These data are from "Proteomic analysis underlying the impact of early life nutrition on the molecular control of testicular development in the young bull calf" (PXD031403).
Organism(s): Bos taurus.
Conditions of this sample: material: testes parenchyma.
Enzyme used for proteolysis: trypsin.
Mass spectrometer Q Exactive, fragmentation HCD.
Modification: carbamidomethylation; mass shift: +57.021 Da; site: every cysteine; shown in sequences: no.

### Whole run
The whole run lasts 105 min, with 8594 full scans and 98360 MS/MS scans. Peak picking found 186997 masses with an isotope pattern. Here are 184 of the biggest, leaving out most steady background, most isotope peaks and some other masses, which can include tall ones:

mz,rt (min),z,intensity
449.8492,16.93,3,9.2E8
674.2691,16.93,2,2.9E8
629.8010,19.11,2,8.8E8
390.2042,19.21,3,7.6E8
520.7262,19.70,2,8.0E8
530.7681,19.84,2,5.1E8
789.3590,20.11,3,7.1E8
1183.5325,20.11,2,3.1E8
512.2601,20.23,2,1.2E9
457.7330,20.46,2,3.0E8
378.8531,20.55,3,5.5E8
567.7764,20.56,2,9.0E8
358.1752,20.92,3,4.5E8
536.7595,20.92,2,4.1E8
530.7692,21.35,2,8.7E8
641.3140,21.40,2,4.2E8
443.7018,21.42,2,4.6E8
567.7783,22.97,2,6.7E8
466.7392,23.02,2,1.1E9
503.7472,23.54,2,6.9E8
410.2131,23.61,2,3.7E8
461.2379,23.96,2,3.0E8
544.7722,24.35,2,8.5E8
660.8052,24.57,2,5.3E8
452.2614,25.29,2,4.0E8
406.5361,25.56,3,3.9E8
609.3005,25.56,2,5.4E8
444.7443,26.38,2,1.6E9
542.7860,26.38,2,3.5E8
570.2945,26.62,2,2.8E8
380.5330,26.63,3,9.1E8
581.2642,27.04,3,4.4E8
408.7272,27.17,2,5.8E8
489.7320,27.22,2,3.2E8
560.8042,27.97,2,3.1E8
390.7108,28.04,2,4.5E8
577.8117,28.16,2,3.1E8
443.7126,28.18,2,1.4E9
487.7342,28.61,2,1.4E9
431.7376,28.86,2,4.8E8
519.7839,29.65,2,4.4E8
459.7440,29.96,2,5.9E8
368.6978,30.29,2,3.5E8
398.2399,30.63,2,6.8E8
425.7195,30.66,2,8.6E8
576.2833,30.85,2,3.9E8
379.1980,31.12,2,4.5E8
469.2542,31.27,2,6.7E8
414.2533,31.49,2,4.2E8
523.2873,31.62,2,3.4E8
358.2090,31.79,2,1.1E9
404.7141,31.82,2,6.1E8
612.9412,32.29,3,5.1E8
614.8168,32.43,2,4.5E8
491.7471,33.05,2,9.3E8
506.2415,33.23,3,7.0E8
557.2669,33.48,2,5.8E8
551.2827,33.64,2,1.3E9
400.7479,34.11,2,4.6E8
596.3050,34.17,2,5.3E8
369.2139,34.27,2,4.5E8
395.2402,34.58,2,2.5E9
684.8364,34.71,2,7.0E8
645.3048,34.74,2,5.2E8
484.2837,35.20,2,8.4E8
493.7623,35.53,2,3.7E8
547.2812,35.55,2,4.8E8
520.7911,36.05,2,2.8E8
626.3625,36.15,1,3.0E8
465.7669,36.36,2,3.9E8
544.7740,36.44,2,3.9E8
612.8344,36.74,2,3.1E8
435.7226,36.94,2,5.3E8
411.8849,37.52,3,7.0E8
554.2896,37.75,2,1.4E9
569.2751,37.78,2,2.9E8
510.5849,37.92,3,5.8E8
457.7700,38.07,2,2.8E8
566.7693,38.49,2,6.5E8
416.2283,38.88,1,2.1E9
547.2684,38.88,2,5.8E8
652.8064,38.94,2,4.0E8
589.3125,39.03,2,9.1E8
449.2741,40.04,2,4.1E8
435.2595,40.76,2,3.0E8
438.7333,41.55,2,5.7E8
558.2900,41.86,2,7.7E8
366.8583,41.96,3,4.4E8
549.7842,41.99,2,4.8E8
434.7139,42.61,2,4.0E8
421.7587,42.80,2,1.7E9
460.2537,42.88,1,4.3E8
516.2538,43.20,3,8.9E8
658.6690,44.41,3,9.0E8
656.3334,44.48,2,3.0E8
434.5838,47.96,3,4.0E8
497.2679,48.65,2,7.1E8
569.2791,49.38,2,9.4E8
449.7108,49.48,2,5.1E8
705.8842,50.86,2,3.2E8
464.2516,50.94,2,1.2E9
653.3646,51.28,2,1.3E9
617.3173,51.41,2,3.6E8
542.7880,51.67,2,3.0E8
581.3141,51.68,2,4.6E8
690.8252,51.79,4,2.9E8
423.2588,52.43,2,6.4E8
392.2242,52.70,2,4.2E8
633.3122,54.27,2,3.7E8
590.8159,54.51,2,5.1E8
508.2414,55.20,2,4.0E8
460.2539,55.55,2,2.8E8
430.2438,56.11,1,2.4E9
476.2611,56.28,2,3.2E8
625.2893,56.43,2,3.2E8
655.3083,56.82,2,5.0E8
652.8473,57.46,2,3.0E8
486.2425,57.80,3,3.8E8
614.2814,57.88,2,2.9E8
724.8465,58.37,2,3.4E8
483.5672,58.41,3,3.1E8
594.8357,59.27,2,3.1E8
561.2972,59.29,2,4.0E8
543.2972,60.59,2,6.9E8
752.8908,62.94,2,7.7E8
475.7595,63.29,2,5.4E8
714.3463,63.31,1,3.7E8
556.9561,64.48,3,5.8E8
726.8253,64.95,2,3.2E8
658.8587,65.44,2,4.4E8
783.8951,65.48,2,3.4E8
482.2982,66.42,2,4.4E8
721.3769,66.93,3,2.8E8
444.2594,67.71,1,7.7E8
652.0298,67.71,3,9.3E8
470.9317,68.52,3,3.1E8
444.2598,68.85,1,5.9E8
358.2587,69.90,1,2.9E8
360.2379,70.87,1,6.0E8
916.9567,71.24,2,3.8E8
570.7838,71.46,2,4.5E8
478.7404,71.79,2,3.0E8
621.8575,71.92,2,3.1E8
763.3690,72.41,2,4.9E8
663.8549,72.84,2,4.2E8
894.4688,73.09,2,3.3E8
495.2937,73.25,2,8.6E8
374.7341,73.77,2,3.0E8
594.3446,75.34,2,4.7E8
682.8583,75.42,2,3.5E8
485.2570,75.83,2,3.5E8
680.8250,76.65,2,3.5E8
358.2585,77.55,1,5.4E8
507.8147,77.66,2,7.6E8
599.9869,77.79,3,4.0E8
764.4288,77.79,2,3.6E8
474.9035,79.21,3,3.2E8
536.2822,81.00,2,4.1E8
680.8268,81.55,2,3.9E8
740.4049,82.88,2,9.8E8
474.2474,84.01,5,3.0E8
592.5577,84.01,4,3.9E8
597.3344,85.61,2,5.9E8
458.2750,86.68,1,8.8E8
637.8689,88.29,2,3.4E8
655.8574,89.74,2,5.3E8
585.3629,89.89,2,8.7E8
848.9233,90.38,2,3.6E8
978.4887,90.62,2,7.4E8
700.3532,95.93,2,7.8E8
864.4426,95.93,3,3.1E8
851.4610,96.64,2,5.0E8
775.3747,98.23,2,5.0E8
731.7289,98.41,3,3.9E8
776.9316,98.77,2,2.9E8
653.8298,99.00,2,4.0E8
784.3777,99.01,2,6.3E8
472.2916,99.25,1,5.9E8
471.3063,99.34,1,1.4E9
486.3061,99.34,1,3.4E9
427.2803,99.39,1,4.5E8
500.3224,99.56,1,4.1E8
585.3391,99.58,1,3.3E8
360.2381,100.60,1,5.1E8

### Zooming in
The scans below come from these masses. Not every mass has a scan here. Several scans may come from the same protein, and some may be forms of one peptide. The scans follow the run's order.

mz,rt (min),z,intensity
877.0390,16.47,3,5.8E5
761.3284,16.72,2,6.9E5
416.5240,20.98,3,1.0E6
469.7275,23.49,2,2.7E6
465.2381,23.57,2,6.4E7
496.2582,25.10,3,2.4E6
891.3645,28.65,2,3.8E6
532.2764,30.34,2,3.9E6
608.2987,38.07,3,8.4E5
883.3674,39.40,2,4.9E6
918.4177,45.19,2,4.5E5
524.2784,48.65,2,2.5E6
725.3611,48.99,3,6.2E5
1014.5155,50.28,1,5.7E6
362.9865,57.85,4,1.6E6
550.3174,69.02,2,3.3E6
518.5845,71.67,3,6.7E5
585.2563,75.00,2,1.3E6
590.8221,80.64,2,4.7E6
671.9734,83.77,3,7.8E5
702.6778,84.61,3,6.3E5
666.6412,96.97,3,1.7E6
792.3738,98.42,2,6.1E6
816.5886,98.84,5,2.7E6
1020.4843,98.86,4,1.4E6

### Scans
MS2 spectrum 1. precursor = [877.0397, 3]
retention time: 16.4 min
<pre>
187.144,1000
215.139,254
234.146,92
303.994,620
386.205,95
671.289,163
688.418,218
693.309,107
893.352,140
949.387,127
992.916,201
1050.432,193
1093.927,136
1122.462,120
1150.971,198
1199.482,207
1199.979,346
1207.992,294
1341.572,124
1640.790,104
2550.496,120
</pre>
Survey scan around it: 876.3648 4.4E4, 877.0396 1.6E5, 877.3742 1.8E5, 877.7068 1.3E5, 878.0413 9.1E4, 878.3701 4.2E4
Best hit: TLNGGSDAQDSNQPQHNGDSNEESK - fairly high, 90%
Fragment assignments: a_2 at 187.144, b_2 at 215.139, y_2 at 234.146, b_4 at 386.205, y_12++ at 671.289, y_6 at 693.309, y_18++ at 992.916, y_19++ at 1050.432, y_21++ at 1122.462, y_22++ at 1150.971, y_23-NH3++ at 1199.482, y_23-NH3++ isotope at 1199.979, y_23++ at 1207.992, y_12 at 1341.572

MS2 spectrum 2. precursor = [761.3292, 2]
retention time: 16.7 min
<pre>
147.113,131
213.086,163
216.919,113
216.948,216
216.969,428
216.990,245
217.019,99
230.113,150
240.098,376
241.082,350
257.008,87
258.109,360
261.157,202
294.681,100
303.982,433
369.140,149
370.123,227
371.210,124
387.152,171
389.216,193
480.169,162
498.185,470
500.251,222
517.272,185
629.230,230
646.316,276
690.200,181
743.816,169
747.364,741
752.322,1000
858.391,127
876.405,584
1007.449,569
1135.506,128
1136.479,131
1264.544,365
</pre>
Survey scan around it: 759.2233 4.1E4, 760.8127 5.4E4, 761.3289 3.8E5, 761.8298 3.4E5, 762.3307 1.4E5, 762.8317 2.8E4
Best hit: QEEQMETEQQNK - high, 99%
Fragment assignments: y_1 at 147.113, a_2 at 230.113, b_2-H2O at 240.098, b_2-NH3 at 241.082, b_2 at 258.109, y_2 at 261.157, b_3-H2O at 369.140, b_3-NH3 at 370.123, b_3 at 387.152, y_3 at 389.216, b_4-NH3 at 498.185, y_4-NH3 at 500.251, y_4 at 517.272, b_5-NH3 at 629.230, y_5 at 646.316, y_6 at 747.364, prec-H2O++ at 752.322, y_7-H2O at 858.391, y_7 at 876.405, y_8 at 1007.449, y_9 at 1135.506, y_10 at 1264.544

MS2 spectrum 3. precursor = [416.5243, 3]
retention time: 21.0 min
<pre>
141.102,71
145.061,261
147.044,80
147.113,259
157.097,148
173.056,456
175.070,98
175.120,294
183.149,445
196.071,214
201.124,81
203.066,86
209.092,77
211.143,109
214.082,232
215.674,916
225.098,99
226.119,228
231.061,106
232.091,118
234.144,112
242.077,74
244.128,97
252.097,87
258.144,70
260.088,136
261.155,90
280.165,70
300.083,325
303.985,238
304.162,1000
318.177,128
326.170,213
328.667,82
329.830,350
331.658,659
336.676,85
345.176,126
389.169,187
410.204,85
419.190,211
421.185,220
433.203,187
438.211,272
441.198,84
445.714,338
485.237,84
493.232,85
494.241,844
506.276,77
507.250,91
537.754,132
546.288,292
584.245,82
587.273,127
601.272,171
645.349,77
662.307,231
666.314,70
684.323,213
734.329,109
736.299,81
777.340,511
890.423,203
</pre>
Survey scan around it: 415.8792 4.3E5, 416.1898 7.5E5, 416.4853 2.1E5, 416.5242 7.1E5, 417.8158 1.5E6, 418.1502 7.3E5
Best hit: DGSPLDDKDER at M+1 - fairly high, 90%; GDQGIESQEER - very low, 5%
More than one sequence is compatible with the scan.
Fragment assignments under the best match: a_2 at 145.061, b_2 at 173.056, y_1 at 175.120, int(PL-CO) at 183.149, int(DD-CO) at 203.066, int(PL) at 211.143, int(DD) at 231.061, a_3 at 232.091, b_3-H2O at 242.077, int(DK) at 244.128, b_3 at 260.088, y_2 at 304.162, int(PLD) at 326.170, y_8+++ at 329.830, y_5++ at 331.658, y_6++ at 389.169, y_3 at 419.190, int(PLDD) at 441.198, y_7++ at 445.714, y_8-H2O++ at 485.237, y_8++ at 494.241, y_9++ at 537.754, y_5 at 662.307, int(PLDDKD) at 684.323, y_6 at 777.340, y_7 at 890.423

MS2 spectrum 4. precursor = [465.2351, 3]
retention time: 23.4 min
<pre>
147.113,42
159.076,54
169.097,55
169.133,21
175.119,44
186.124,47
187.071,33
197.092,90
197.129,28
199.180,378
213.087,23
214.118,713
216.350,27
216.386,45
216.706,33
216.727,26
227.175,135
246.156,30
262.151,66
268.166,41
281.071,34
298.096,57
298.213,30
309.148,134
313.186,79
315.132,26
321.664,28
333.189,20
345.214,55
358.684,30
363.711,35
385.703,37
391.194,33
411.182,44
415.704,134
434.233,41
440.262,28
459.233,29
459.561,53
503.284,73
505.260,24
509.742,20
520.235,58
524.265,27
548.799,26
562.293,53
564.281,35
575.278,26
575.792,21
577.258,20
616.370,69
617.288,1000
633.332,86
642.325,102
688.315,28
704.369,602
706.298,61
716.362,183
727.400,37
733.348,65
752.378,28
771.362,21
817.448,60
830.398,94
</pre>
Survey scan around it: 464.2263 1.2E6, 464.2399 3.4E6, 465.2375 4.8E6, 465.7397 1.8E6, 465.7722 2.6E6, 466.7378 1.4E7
Best hit: CHLLVEHETQK - fairly high, 90%
Fragment assignments: y_1 at 147.113, b_3-H2O++ at 197.092, b_2 at 298.096, y_5++ at 321.664, b_3 at 411.182, prec-H2O+++ at 459.233, prec-NH3+++ at 459.561, y_4 at 505.260, b_8++ at 509.742, b_4 at 524.265, y_9++ at 548.799, y_5 at 642.325, b_6 at 752.378, y_6 at 771.362
Likely co-fragmented peptide: VNVPEESR, 2+, precursor 465.24. Ions: y_1 at 175.119, b_2 at 214.118, y_2 at 262.151, b_3 at 313.186, y_3 at 391.194, y_4 at 520.235, y_5 at 617.288, y_6 at 716.362, y_7 at 830.398

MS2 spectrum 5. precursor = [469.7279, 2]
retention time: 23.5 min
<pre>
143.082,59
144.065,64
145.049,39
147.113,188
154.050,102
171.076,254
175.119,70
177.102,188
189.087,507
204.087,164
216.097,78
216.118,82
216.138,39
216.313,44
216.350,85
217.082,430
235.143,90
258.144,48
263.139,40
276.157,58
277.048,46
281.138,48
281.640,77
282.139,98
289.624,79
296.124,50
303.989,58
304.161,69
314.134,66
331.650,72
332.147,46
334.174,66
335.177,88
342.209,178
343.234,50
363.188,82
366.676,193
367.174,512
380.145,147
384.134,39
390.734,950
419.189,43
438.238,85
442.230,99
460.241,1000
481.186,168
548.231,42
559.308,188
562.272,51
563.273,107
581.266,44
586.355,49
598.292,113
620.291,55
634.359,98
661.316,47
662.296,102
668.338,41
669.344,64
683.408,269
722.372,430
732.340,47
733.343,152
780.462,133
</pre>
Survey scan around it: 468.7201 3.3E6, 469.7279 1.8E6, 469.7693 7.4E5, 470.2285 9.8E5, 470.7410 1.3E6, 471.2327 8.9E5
Best hit: SEYVPSEK - high, 99%
Fragment assignments: y_1 at 147.113, a_2 at 189.087, b_2 at 217.082, y_2-H2O at 258.144, y_2 at 276.157, int(PSE-H2O) at 296.124, int(PSE) at 314.134, y_3 at 363.188, b_3 at 380.145, y_4-H2O at 442.230, y_4 at 460.241, y_5 at 559.308, y_6 at 722.372

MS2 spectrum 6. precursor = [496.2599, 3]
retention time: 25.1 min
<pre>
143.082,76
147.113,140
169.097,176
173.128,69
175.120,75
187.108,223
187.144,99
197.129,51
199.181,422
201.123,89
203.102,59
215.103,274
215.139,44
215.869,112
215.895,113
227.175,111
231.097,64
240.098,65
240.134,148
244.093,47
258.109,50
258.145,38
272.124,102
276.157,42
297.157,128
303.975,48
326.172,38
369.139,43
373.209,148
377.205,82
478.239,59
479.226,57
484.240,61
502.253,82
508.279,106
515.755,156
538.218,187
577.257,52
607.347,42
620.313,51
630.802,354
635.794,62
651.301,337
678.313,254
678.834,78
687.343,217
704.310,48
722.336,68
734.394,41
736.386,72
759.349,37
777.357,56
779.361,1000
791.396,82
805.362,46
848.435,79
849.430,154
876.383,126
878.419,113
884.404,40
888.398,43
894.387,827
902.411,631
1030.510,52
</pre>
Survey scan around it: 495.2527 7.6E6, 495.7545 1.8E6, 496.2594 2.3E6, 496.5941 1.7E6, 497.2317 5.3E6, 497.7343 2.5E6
Best hit: ILTEKPTSDEPEK - high, 99%
Fragment assignments: y_1 at 147.113, y_3++ at 187.108, a_2 at 199.181, b_2 at 227.175, y_2-H2O at 258.145, y_2 at 276.157, y_3 at 373.209, y_4-H2O at 484.240, y_4 at 502.253, y_9++ at 515.755, y_11++ at 630.802, y_12-NH3++ at 678.834, y_12++ at 687.343, y_6 at 704.310, y_7 at 805.362, y_8-H2O at 884.404, y_8 at 902.411, y_9 at 1030.510

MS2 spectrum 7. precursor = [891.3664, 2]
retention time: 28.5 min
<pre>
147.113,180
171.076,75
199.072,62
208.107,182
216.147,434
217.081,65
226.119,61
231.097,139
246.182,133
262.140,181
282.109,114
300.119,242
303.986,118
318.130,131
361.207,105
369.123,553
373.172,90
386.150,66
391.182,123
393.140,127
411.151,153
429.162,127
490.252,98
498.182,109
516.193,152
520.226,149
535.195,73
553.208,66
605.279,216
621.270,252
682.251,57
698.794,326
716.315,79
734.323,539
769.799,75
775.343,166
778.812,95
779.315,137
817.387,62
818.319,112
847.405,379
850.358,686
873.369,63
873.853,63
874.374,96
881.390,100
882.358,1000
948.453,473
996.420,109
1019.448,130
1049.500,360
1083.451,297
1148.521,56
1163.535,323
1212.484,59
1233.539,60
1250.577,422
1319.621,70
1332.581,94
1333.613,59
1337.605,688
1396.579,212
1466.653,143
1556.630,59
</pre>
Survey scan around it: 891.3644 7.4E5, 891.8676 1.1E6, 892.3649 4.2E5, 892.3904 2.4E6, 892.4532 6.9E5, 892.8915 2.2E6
Best hit: QPCPSESDM[Oxidation]ITEEDK - high, 99%
Fragment assignments: y_1 at 147.113, b_2-H2O at 208.107, b_2 at 226.119, y_2 at 262.140, b_3-NH3 at 369.123, y_3-H2O at 373.172, b_3 at 386.150, y_3 at 391.182, int(PSESD) at 516.193, y_4 at 520.226, b_5-NH3 at 553.208, y_5 at 621.270, b_6-NH3 at 682.251, y_12++ at 698.794, y_13-H2O++ at 769.799, y_13++ at 778.812, y_13++ isotope at 779.315, y_7 at 881.390, prec-H2O++ at 882.358, y_8 at 996.420, y_9-CH4SO at 1019.448, y_9 at 1083.451, y_10 at 1212.484, y_12-CH4SO at 1332.581, y_12 at 1396.579

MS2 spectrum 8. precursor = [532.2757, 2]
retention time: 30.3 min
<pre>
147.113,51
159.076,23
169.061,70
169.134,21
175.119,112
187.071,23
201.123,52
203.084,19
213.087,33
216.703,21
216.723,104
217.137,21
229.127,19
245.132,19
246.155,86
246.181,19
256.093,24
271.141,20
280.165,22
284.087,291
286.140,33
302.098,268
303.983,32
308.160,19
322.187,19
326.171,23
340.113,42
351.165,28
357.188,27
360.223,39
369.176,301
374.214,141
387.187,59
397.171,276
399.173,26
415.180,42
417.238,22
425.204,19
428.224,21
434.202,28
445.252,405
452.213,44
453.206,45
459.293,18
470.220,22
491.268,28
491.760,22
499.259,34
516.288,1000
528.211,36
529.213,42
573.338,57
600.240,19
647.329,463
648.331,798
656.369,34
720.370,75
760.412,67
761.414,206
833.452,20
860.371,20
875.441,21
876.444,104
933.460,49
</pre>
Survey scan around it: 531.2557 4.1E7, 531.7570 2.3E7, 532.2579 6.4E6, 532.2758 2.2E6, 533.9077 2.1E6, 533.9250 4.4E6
Best hit: ETIM[Oxidation]NVNVK - fairly high, 90%
Fragment assignments: y_1 at 147.113, b_2-H2O at 213.087, y_2 at 246.181, b_3-H2O at 326.171, y_3 at 360.223, y_7++ at 417.238, y_4 at 459.293, y_5 at 573.338, y_6-CH4SO at 656.369, y_6 at 720.370, y_7 at 833.452
Likely co-fragmented peptide: EGDLMAAQAR, 2+, precursor 531.26. Ions: y_1 at 175.119, b_2 at 187.071, y_2 at 246.155, b_3 at 302.098, y_3 at 374.214, b_4 at 415.180, y_4 at 445.252, y_5 at 516.288, y_6 at 647.329, y_7 at 760.412, y_8 at 875.441

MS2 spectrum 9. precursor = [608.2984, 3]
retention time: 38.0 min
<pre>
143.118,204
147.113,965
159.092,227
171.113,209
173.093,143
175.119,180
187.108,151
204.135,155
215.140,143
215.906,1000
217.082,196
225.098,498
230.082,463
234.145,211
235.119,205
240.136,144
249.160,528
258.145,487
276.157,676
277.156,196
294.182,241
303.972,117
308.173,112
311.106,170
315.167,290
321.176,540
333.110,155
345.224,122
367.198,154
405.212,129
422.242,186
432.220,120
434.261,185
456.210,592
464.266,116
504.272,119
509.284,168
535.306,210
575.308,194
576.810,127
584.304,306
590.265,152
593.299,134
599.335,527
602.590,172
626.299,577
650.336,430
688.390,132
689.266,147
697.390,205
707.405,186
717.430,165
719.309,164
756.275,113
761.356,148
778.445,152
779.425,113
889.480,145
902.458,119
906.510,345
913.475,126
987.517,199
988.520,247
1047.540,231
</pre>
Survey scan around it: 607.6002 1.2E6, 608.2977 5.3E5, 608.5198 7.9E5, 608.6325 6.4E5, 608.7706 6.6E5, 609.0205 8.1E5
Best hit: AVHGVEETSSEIKPPNE - fairly high, 90%
Fragment assignments: a_2 at 143.118, b_2 at 171.113, b_3 at 308.173, y_7-NH3++ at 405.212, y_4 at 456.210, b_5 at 464.266, y_5 at 584.304, b_6 at 593.299, y_6 at 697.390, y_8 at 913.475

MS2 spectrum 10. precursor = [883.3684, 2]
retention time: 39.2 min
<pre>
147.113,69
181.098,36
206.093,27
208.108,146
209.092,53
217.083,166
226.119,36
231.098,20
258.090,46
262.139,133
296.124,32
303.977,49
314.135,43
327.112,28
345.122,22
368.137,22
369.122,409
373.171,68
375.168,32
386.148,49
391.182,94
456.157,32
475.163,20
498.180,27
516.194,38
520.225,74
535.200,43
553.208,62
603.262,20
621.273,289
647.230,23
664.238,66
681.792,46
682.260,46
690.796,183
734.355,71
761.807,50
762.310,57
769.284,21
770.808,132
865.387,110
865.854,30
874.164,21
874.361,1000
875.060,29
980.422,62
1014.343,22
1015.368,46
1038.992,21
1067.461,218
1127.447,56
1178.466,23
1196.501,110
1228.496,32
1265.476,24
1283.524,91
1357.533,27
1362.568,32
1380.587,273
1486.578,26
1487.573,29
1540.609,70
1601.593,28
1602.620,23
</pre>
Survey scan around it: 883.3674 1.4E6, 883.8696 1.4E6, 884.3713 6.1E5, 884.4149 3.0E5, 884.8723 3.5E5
Against scan 7, this peptide measures about 16.00 Da lighter. The peaks in common include that scan's b_2, b_3, y_1, y_2, y_3, y_4 and y_5. Moved by the same mass: that scan's y_7 to 865.387, y_8 to 980.422, y_9 to 1067.461, y_10 to 1196.501, y_12 to 1380.587.
Best hit: QPCPSESDMITEEDK - high, 99%
Fragment assignments: y_1 at 147.113, b_2-H2O at 208.108, b_2-NH3 at 209.092, int(SE) at 217.083, b_2 at 226.119, int(TE) at 231.098, int(PC) at 258.090, y_2 at 262.139, int(PSE-H2O) at 296.124, int(PSE) at 314.135, int(CPS-H2O) at 327.112, int(CPS) at 345.122, b_3-H2O at 368.137, b_3-NH3 at 369.122, y_3-H2O at 373.171, b_3 at 386.148, y_3 at 391.182, int(TEED) at 475.163, int(PSESD) at 516.194, y_4 at 520.225, b_5-NH3 at 553.208, y_5-H2O at 603.262, y_5 at 621.273, int(PSESDM) at 647.230, y_12-H2O++ at 681.792, y_12++ at 690.796, y_6 at 734.355, y_13-H2O++ at 761.807, y_13-H2O++ isotope at 762.310, b_7-NH3 at 769.284, y_13++ at 770.808, y_7 at 865.387, prec-H2O++ at 874.361, y_8 at 980.422, y_9 at 1067.461, b_10-H2O at 1127.447, y_10 at 1196.501, b_11-H2O at 1228.496, y_11 at 1283.524, b_12-H2O at 1357.533, y_12-H2O at 1362.568, y_12 at 1380.587, b_13-H2O at 1486.578, b_13-NH3 at 1487.573, y_13 at 1540.609, b_14-H2O at 1601.593

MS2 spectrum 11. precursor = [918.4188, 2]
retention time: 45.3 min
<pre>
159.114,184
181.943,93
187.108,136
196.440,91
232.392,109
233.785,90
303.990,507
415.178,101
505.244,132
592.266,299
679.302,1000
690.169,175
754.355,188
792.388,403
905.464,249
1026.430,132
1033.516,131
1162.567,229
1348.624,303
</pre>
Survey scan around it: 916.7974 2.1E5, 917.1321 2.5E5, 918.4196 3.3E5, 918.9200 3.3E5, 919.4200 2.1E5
Best hit: SVDGEGEEQLISSSENR - high, 99%
Fragment assignments: a_2 at 159.114, b_2 at 187.108, y_4 at 505.244, y_5 at 592.266, y_6 at 679.302, y_7 at 792.388, y_8 at 905.464, b_10-H2O at 1026.430, y_9 at 1033.516, y_10 at 1162.567, y_12 at 1348.624

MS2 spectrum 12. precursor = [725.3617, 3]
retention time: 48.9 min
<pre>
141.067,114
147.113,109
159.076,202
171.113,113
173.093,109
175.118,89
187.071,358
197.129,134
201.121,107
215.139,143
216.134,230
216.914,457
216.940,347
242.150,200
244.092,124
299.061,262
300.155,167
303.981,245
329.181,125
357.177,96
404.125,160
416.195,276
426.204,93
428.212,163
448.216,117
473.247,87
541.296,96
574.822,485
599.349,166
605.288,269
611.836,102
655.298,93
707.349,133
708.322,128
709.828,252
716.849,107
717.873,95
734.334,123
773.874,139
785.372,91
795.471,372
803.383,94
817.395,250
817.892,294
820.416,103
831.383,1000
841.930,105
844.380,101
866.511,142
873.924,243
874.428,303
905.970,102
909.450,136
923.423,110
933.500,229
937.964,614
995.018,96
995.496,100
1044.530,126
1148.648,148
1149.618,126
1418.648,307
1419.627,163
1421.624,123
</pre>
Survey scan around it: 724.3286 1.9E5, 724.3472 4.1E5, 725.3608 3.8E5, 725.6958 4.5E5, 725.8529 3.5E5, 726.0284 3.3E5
Best hit: GEIGALSKPETM[Oxidation]LPESENQK - high, 99%
Fragment assignments: y_1 at 147.113, a_2 at 159.076, b_2 at 187.071, int(IGA) at 242.150, b_3 at 300.155, a_4 at 329.181, b_4 at 357.177, y_7++ at 416.195, b_5 at 428.212, b_6 at 541.296, y_5 at 605.288, y_12++ at 709.828, y_6 at 734.334, y_13++ at 773.874, y_14++ at 817.395, y_14++ isotope at 817.892, y_7 at 831.383, y_15-CH4SO++ at 841.930, y_15++ at 873.924, y_15++ isotope at 874.428, y_16++ at 909.450, y_17++ at 937.964, y_12 at 1418.648
Likely co-fragmented peptide: TAEPGQAPVPVEVR, 2+, precursor 725.39. Ions: b_2 at 173.093, y_1 at 175.118, y_5 at 599.349, y_7 at 795.471, y_8 at 866.511, y_11 at 1148.648

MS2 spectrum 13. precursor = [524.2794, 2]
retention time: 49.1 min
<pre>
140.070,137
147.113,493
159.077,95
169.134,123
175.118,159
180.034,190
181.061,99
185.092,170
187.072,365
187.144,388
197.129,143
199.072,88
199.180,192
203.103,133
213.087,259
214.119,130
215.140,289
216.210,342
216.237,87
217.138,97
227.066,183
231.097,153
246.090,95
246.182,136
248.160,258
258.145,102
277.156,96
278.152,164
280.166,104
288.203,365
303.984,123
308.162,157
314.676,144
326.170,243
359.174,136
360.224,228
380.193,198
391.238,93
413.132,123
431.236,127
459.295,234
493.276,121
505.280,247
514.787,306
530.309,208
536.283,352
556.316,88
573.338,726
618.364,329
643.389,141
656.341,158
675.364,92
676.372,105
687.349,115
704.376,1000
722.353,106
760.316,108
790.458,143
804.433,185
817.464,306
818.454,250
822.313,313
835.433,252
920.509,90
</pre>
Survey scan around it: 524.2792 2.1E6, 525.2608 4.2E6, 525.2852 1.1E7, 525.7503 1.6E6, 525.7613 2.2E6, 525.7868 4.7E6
Against scan 8, the neutral mass is about 15.99 Da lighter. The peaks in common include that scan's y_1, y_2, y_3, y_4 and y_5. Shifted by that mass: that scan's y_6 to 704.376, y_7 to 817.464.
Best hit: ETIMNVNVK - high, 99%
Fragment assignments: y_1 at 147.113, a_2 at 203.103, b_2-H2O at 213.087, b_2 at 231.097, y_2 at 246.182, b_3-H2O at 326.170, int(IMN) at 359.174, y_3 at 360.224, y_4 at 459.295, y_5-NH3 at 556.316, y_5 at 573.338, y_6-NH3 at 687.349, y_6 at 704.376, y_7 at 817.464

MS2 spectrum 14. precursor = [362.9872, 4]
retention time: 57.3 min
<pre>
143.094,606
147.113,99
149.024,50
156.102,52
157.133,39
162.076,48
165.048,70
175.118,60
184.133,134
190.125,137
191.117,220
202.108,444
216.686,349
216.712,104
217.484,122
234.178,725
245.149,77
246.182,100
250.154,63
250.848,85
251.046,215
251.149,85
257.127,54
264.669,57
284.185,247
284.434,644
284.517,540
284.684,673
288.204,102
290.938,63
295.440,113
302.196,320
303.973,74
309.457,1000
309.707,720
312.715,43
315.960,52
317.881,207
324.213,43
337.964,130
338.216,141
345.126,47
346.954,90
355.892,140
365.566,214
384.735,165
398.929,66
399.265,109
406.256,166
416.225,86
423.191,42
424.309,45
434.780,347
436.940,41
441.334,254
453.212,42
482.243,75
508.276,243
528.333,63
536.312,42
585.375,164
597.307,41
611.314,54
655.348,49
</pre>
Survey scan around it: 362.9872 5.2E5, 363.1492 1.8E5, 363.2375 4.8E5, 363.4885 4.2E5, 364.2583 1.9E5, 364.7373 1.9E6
Best hit: no confident match

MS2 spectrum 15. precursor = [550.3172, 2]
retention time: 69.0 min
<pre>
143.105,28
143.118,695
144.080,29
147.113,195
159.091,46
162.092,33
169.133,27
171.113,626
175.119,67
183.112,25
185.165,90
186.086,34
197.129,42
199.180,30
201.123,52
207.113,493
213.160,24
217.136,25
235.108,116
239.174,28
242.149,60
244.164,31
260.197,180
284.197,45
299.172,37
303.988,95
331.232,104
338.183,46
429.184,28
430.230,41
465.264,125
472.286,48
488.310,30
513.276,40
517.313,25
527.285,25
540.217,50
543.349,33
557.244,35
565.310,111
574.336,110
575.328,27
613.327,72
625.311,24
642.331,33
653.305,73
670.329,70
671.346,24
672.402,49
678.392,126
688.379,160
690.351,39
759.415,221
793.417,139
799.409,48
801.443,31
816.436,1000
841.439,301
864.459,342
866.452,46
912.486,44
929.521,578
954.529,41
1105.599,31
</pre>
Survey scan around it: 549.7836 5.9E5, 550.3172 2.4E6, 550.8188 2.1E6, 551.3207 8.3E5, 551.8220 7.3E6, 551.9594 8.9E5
Best hit: AVLGANGWALK - high, 99%
Fragment assignments: a_2 at 143.118, y_1 at 147.113, immonium W at 159.091, b_2 at 171.113, int(VL-CO) at 185.165, int(AN) at 186.086, int(VL) at 213.160, int(LGA) at 242.149, y_2 at 260.197, b_3 at 284.197, y_3 at 331.232, y_9++ at 465.264, y_4 at 517.313, b_7-H2O at 565.310, y_5 at 574.336, y_6-NH3 at 671.346, y_6 at 688.379, y_7 at 759.415, y_8-NH3 at 799.409, y_8 at 816.436, y_9-NH3 at 912.486, y_9 at 929.521

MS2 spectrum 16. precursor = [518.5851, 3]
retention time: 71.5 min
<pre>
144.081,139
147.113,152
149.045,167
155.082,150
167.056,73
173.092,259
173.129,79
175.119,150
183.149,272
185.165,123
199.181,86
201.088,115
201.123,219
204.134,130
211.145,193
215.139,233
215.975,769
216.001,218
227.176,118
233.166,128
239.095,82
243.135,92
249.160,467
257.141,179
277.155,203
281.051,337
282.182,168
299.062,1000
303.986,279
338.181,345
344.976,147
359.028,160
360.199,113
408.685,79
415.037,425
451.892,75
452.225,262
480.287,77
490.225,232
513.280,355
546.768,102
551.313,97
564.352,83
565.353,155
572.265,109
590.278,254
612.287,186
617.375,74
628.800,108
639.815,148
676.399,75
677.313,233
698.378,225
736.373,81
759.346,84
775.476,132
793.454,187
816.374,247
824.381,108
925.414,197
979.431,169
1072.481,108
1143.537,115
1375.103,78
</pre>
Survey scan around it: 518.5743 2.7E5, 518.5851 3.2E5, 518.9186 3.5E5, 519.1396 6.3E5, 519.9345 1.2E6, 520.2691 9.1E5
Best hit: AEPLAFTFSHDYR - high, 99%
Fragment assignments: a_2 at 173.092, y_1 at 175.119, b_2 at 201.088, y_2 at 338.181, y_11+++ at 451.892, y_9++ at 572.265, y_4 at 590.278, y_10++ at 628.800, y_5 at 677.313, y_6 at 824.381, y_7 at 925.414, y_8 at 1072.481, y_9 at 1143.537

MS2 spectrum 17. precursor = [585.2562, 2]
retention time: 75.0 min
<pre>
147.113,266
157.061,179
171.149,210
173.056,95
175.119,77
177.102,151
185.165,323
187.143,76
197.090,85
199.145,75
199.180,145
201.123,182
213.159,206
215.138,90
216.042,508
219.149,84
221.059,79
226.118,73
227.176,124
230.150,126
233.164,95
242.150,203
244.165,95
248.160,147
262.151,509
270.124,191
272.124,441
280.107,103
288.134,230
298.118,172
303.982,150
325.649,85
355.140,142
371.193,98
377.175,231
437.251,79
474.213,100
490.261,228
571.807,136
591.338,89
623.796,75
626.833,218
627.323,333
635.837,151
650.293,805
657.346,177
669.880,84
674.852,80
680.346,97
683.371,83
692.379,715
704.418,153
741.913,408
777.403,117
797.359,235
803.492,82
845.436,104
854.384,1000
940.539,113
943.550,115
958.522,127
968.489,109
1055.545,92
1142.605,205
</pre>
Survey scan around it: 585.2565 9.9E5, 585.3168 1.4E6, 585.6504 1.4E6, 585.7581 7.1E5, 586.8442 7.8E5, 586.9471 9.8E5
Best hit: EWGFCLDSR - high, 99%
Fragment assignments: y_1 at 175.119, y_2 at 262.151, a_2 at 288.134, b_2-H2O at 298.118, y_5++ at 325.649, b_3-H2O at 355.140, y_3 at 377.175, y_4 at 490.261, y_5 at 650.293, y_6 at 797.359, y_7 at 854.384
Likely co-fragmented peptide: GDVVLQSDHVIETLTK, 3+, precursor 585.32. Ions: y_1 at 147.113, b_2 at 173.056, y_2 at 248.160, b_3 at 272.124, b_4 at 371.193, y_5 at 591.338, y_6 at 704.418, y_7 at 803.492, y_8 at 940.539, y_10 at 1142.605

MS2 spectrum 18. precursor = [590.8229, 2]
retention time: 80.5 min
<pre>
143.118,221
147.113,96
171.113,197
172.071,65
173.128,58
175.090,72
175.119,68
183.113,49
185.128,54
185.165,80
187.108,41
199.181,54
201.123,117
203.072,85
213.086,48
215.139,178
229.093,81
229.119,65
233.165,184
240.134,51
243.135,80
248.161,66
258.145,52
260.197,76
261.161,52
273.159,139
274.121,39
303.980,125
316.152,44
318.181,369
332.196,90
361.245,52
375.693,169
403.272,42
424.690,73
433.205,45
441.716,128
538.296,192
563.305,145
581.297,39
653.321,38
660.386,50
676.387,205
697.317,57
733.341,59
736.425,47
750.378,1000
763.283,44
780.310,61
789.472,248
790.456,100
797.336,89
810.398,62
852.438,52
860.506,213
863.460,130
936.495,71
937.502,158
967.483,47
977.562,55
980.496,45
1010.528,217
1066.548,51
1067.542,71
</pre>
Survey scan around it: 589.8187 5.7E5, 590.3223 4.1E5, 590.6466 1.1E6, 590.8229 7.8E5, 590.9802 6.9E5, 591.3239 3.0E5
Best hit: AVFIPDIYSR - high, 99%
Fragment assignments: a_2 at 143.118, b_2 at 171.113, y_1 at 175.119, b_3 at 318.181, y_6++ at 375.693, y_4 at 538.296, y_5 at 653.321, y_6 at 750.378, y_7 at 863.460, y_8 at 1010.528

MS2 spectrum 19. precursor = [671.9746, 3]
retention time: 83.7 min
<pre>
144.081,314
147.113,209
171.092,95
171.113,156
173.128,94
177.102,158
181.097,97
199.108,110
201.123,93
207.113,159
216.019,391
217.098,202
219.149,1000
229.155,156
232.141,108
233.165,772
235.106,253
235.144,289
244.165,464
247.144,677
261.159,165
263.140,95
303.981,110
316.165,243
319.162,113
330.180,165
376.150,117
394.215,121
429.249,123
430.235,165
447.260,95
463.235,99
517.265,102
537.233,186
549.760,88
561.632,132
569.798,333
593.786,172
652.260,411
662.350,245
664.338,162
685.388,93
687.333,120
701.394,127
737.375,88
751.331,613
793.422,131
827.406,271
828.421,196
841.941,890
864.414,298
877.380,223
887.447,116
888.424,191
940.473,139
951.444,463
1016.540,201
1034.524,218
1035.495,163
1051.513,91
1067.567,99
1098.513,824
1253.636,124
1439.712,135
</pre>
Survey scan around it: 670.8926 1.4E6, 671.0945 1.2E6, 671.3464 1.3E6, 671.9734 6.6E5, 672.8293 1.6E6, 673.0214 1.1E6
Best hit: FINDCTDLFSELM[Oxidation]HQK - fairly high, 90%
Fragment assignments: y_1 at 147.113, a_2 at 233.165, b_2 at 261.159, y_14++ at 877.380, y_7 at 888.424, y_8 at 1035.495

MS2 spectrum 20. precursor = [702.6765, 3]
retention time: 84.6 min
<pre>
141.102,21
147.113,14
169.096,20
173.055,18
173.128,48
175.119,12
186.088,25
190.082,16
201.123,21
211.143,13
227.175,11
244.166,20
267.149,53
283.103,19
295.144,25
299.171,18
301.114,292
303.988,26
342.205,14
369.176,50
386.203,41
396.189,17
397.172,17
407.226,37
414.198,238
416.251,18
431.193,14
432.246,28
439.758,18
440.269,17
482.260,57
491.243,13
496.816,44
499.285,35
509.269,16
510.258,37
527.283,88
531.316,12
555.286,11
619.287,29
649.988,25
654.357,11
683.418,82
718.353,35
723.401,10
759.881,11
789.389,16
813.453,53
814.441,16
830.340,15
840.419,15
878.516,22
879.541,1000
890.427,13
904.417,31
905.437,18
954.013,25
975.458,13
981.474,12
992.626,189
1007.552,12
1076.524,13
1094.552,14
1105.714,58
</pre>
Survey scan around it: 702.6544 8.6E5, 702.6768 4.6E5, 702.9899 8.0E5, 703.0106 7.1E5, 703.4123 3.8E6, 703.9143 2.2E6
Best hit: ASPAFDYAEFEPHIVPSTK - fairly high, 90%
Fragment assignments: y_1 at 147.113, y_4 at 432.246, y_8++ at 439.758, y_5 at 531.316, y_17+++ at 649.988, y_8 at 878.516, y_15++ at 890.427, y_9 at 1007.552
Likely co-fragmented peptide: DGQILPVPNVVVR, 2+, precursor 703.41. Ions: b_2 at 173.055, y_1 at 175.119, b_3 at 301.114, b_4 at 414.198, b_5 at 527.283, y_6 at 683.418, b_7 at 723.401, y_8 at 879.541, y_9 at 992.626, y_10 at 1105.714

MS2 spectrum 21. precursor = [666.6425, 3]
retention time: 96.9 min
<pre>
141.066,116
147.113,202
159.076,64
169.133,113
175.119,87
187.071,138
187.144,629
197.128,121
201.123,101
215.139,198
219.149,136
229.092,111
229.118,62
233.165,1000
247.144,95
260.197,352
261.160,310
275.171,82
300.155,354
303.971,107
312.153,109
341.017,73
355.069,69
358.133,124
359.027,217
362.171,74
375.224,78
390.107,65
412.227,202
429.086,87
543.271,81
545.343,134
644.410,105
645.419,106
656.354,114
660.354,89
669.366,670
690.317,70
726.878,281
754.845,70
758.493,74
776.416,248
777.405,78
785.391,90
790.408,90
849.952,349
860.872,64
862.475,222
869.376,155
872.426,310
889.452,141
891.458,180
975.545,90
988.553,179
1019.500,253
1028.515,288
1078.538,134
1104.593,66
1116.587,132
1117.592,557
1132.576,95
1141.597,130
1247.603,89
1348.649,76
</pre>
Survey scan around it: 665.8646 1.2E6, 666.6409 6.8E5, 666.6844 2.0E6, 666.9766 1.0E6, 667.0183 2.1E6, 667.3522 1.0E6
Compared with scan 19, this peptide measures about 16.00 Da lighter. The peaks in common include scan 19's b_2 and y_1. Moved by the same mass, divided by the ion's charge: scan 19's y_7 to 872.426, y_8 to 1019.500, y_14++ to 869.376.
Best hit: FINDCTDLFSELMHQK - high, 99%
Fragment assignments: y_1 at 147.113, a_2 at 233.165, b_2 at 261.160, y_2 at 275.171, int(NDC) at 390.107, y_3 at 412.227, y_4 at 543.271, y_5 at 656.354, y_12++ at 754.845, y_6 at 785.391, y_14-NH3++ at 860.872, y_14++ at 869.376, y_7 at 872.426, y_8 at 1019.500, y_9 at 1132.576, y_10 at 1247.603, y_11 at 1348.649
Likely co-fragmented peptide: ADIFVDPVLHTACALDIK, 3+, precursor 666.68. Ions: b_2 at 187.071, y_2 at 260.197, b_3 at 300.155, y_3 at 375.224, y_7 at 790.408, y_8 at 891.458, y_9 at 1028.515, y_10 at 1141.597

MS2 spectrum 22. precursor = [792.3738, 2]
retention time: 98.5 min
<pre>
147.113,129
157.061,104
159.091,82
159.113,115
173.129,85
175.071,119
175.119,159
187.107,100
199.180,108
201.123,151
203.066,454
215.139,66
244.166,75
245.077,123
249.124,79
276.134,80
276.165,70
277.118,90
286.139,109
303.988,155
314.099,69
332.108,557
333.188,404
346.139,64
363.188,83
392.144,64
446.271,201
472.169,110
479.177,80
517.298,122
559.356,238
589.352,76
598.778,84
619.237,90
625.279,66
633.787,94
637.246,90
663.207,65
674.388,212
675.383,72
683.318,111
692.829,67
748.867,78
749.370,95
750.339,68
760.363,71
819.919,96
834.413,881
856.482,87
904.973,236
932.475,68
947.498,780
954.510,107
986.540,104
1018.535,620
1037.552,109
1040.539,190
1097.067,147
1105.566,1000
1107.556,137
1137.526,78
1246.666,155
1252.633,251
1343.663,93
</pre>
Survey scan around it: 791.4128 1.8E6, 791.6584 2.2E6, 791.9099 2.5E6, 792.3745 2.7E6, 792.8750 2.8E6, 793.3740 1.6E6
Best hit: SDEFSALCDLLGTR - high, 99%
Fragment assignments: a_2 at 175.071, y_1 at 175.119, b_2 at 203.066, int(DE) at 245.077, int(EF-CO) at 249.124, y_2 at 276.165, int(EF) at 277.118, b_3-H2O at 314.099, b_3 at 332.108, y_3 at 333.188, int(DEF) at 392.144, y_4 at 446.271, b_4 at 479.177, y_5 at 559.356, b_6-H2O at 619.237, b_6 at 637.246, y_6 at 674.388, y_7 at 834.413, y_8 at 947.498, y_9 at 1018.535, y_10 at 1105.566, y_11 at 1252.633

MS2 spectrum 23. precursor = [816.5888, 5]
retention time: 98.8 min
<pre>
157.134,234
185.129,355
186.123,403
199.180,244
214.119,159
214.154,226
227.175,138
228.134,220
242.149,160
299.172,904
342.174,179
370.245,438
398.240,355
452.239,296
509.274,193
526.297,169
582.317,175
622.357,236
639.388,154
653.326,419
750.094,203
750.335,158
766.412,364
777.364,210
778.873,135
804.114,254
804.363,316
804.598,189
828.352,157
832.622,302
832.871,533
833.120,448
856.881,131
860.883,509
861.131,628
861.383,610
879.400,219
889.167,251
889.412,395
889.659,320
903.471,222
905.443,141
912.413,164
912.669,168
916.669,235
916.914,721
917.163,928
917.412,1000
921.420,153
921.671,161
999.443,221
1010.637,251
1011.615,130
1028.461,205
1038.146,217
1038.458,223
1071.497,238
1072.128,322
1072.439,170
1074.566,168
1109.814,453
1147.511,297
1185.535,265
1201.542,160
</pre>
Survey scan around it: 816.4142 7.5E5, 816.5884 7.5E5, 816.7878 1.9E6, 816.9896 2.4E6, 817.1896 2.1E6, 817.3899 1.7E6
Best hit: LANVQLLDTDGGFVHSDGAISCHDMFDFLHLTGGGYAK - fairly high, 90%
Fragment assignments: a_2 at 157.134, b_2 at 185.129, int(GAI) at 242.149, b_3 at 299.172, a_4 at 370.245, b_4 at 398.240, y_9++ at 452.239, b_5-NH3 at 509.274, b_5 at 526.297, y_11++ at 582.317, b_6-NH3 at 622.357, b_6 at 639.388, y_7 at 653.326, y_8 at 766.412, y_14++ at 778.873, y_24+++ at 879.400, y_9 at 903.471, y_25+++ at 912.413, y_28+++ at 999.443, y_18++ at 1028.461, y_30+++ at 1071.497, y_31+++ at 1109.814, y_32+++ at 1147.511

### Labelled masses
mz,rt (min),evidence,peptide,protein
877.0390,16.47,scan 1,TLNGGSDAQDSNQPQHNGDSNEESK,PSIP1
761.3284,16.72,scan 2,QEEQMETEQQNK,PSIP1
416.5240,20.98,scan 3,DGSPLDDKDER at M+1,ROBO1
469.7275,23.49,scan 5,SEYVPSEK,PHYH
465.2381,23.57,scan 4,CHLLVEHETQK,SLK
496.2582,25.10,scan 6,ILTEKPTSDEPEK,SLK
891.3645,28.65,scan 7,QPCPSESDM[Oxidation]ITEEDK,PSIP1
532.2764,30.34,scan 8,ETIM[Oxidation]NVNVK,HSD3B
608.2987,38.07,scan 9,AVHGVEETSSEIKPPNE,UPF0461 protein C5orf24 homolog (Q0II29)
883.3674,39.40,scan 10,QPCPSESDMITEEDK,PSIP1
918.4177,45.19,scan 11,SVDGEGEEQLISSSENR,SLK
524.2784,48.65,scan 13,ETIMNVNVK,HSD3B
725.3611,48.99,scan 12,GEIGALSKPETM[Oxidation]LPESENQK,SLK
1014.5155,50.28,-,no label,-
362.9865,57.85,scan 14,no label,-
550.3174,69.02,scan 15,AVLGANGWALK,HSD3B
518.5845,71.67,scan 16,AEPLAFTFSHDYR,APOB
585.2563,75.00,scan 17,EWGFCLDSR,HSD3B
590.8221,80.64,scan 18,AVFIPDIYSR,UFL1
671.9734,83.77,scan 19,FINDCTDLFSELM[Oxidation]HQK,UFL1
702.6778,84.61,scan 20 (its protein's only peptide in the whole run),ASPAFDYAEFEPHIVPSTK,SURF2 (rests on one peptide)
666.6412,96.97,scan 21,FINDCTDLFSELMHQK,UFL1
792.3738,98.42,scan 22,SDEFSALCDLLGTR,SEC31A
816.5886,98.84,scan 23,LANVQLLDTDGGFVHSDGAISCHDMFDFLHLTGGGYAK,PAFAH1B2P68402
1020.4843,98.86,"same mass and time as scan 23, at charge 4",LANVQLLDTDGGFVHSDGAISCHDMFDFLHLTGGGYAK,PAFAH1B2P68402

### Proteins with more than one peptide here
- Scans 1, 2, 7 and 10: 3 peptides of PC4 and SFRS1-interacting protein (PSIP1, Q8MJG1). These scans cover residues 202-216, 318-329 and 477-501 of its 530 residues.
- Scans 4, 6, 11 and 12: 4 peptides of non-specific serine/threonine protein kinase (SLK, A0AAA9TNL3). These scans cover residues 380-392, 616-632, 730-749 and 1127-1137 of its 1209 residues.
- Scans 8, 13, 15 and 17: 3 peptides of 3 beta-hydroxysteroid dehydrogenase/Delta 5-->4-isomerase (HSD3B, P14893). These scans cover residues 95-103, 165-175 and 275-283 of its 373 residues.
- Scans 18, 19 and 21: 2 peptides of E3 UFM1-protein ligase 1 (UFL1, A1A4I9). These scans cover residues 242-251 and 368-383 of its 792 residues.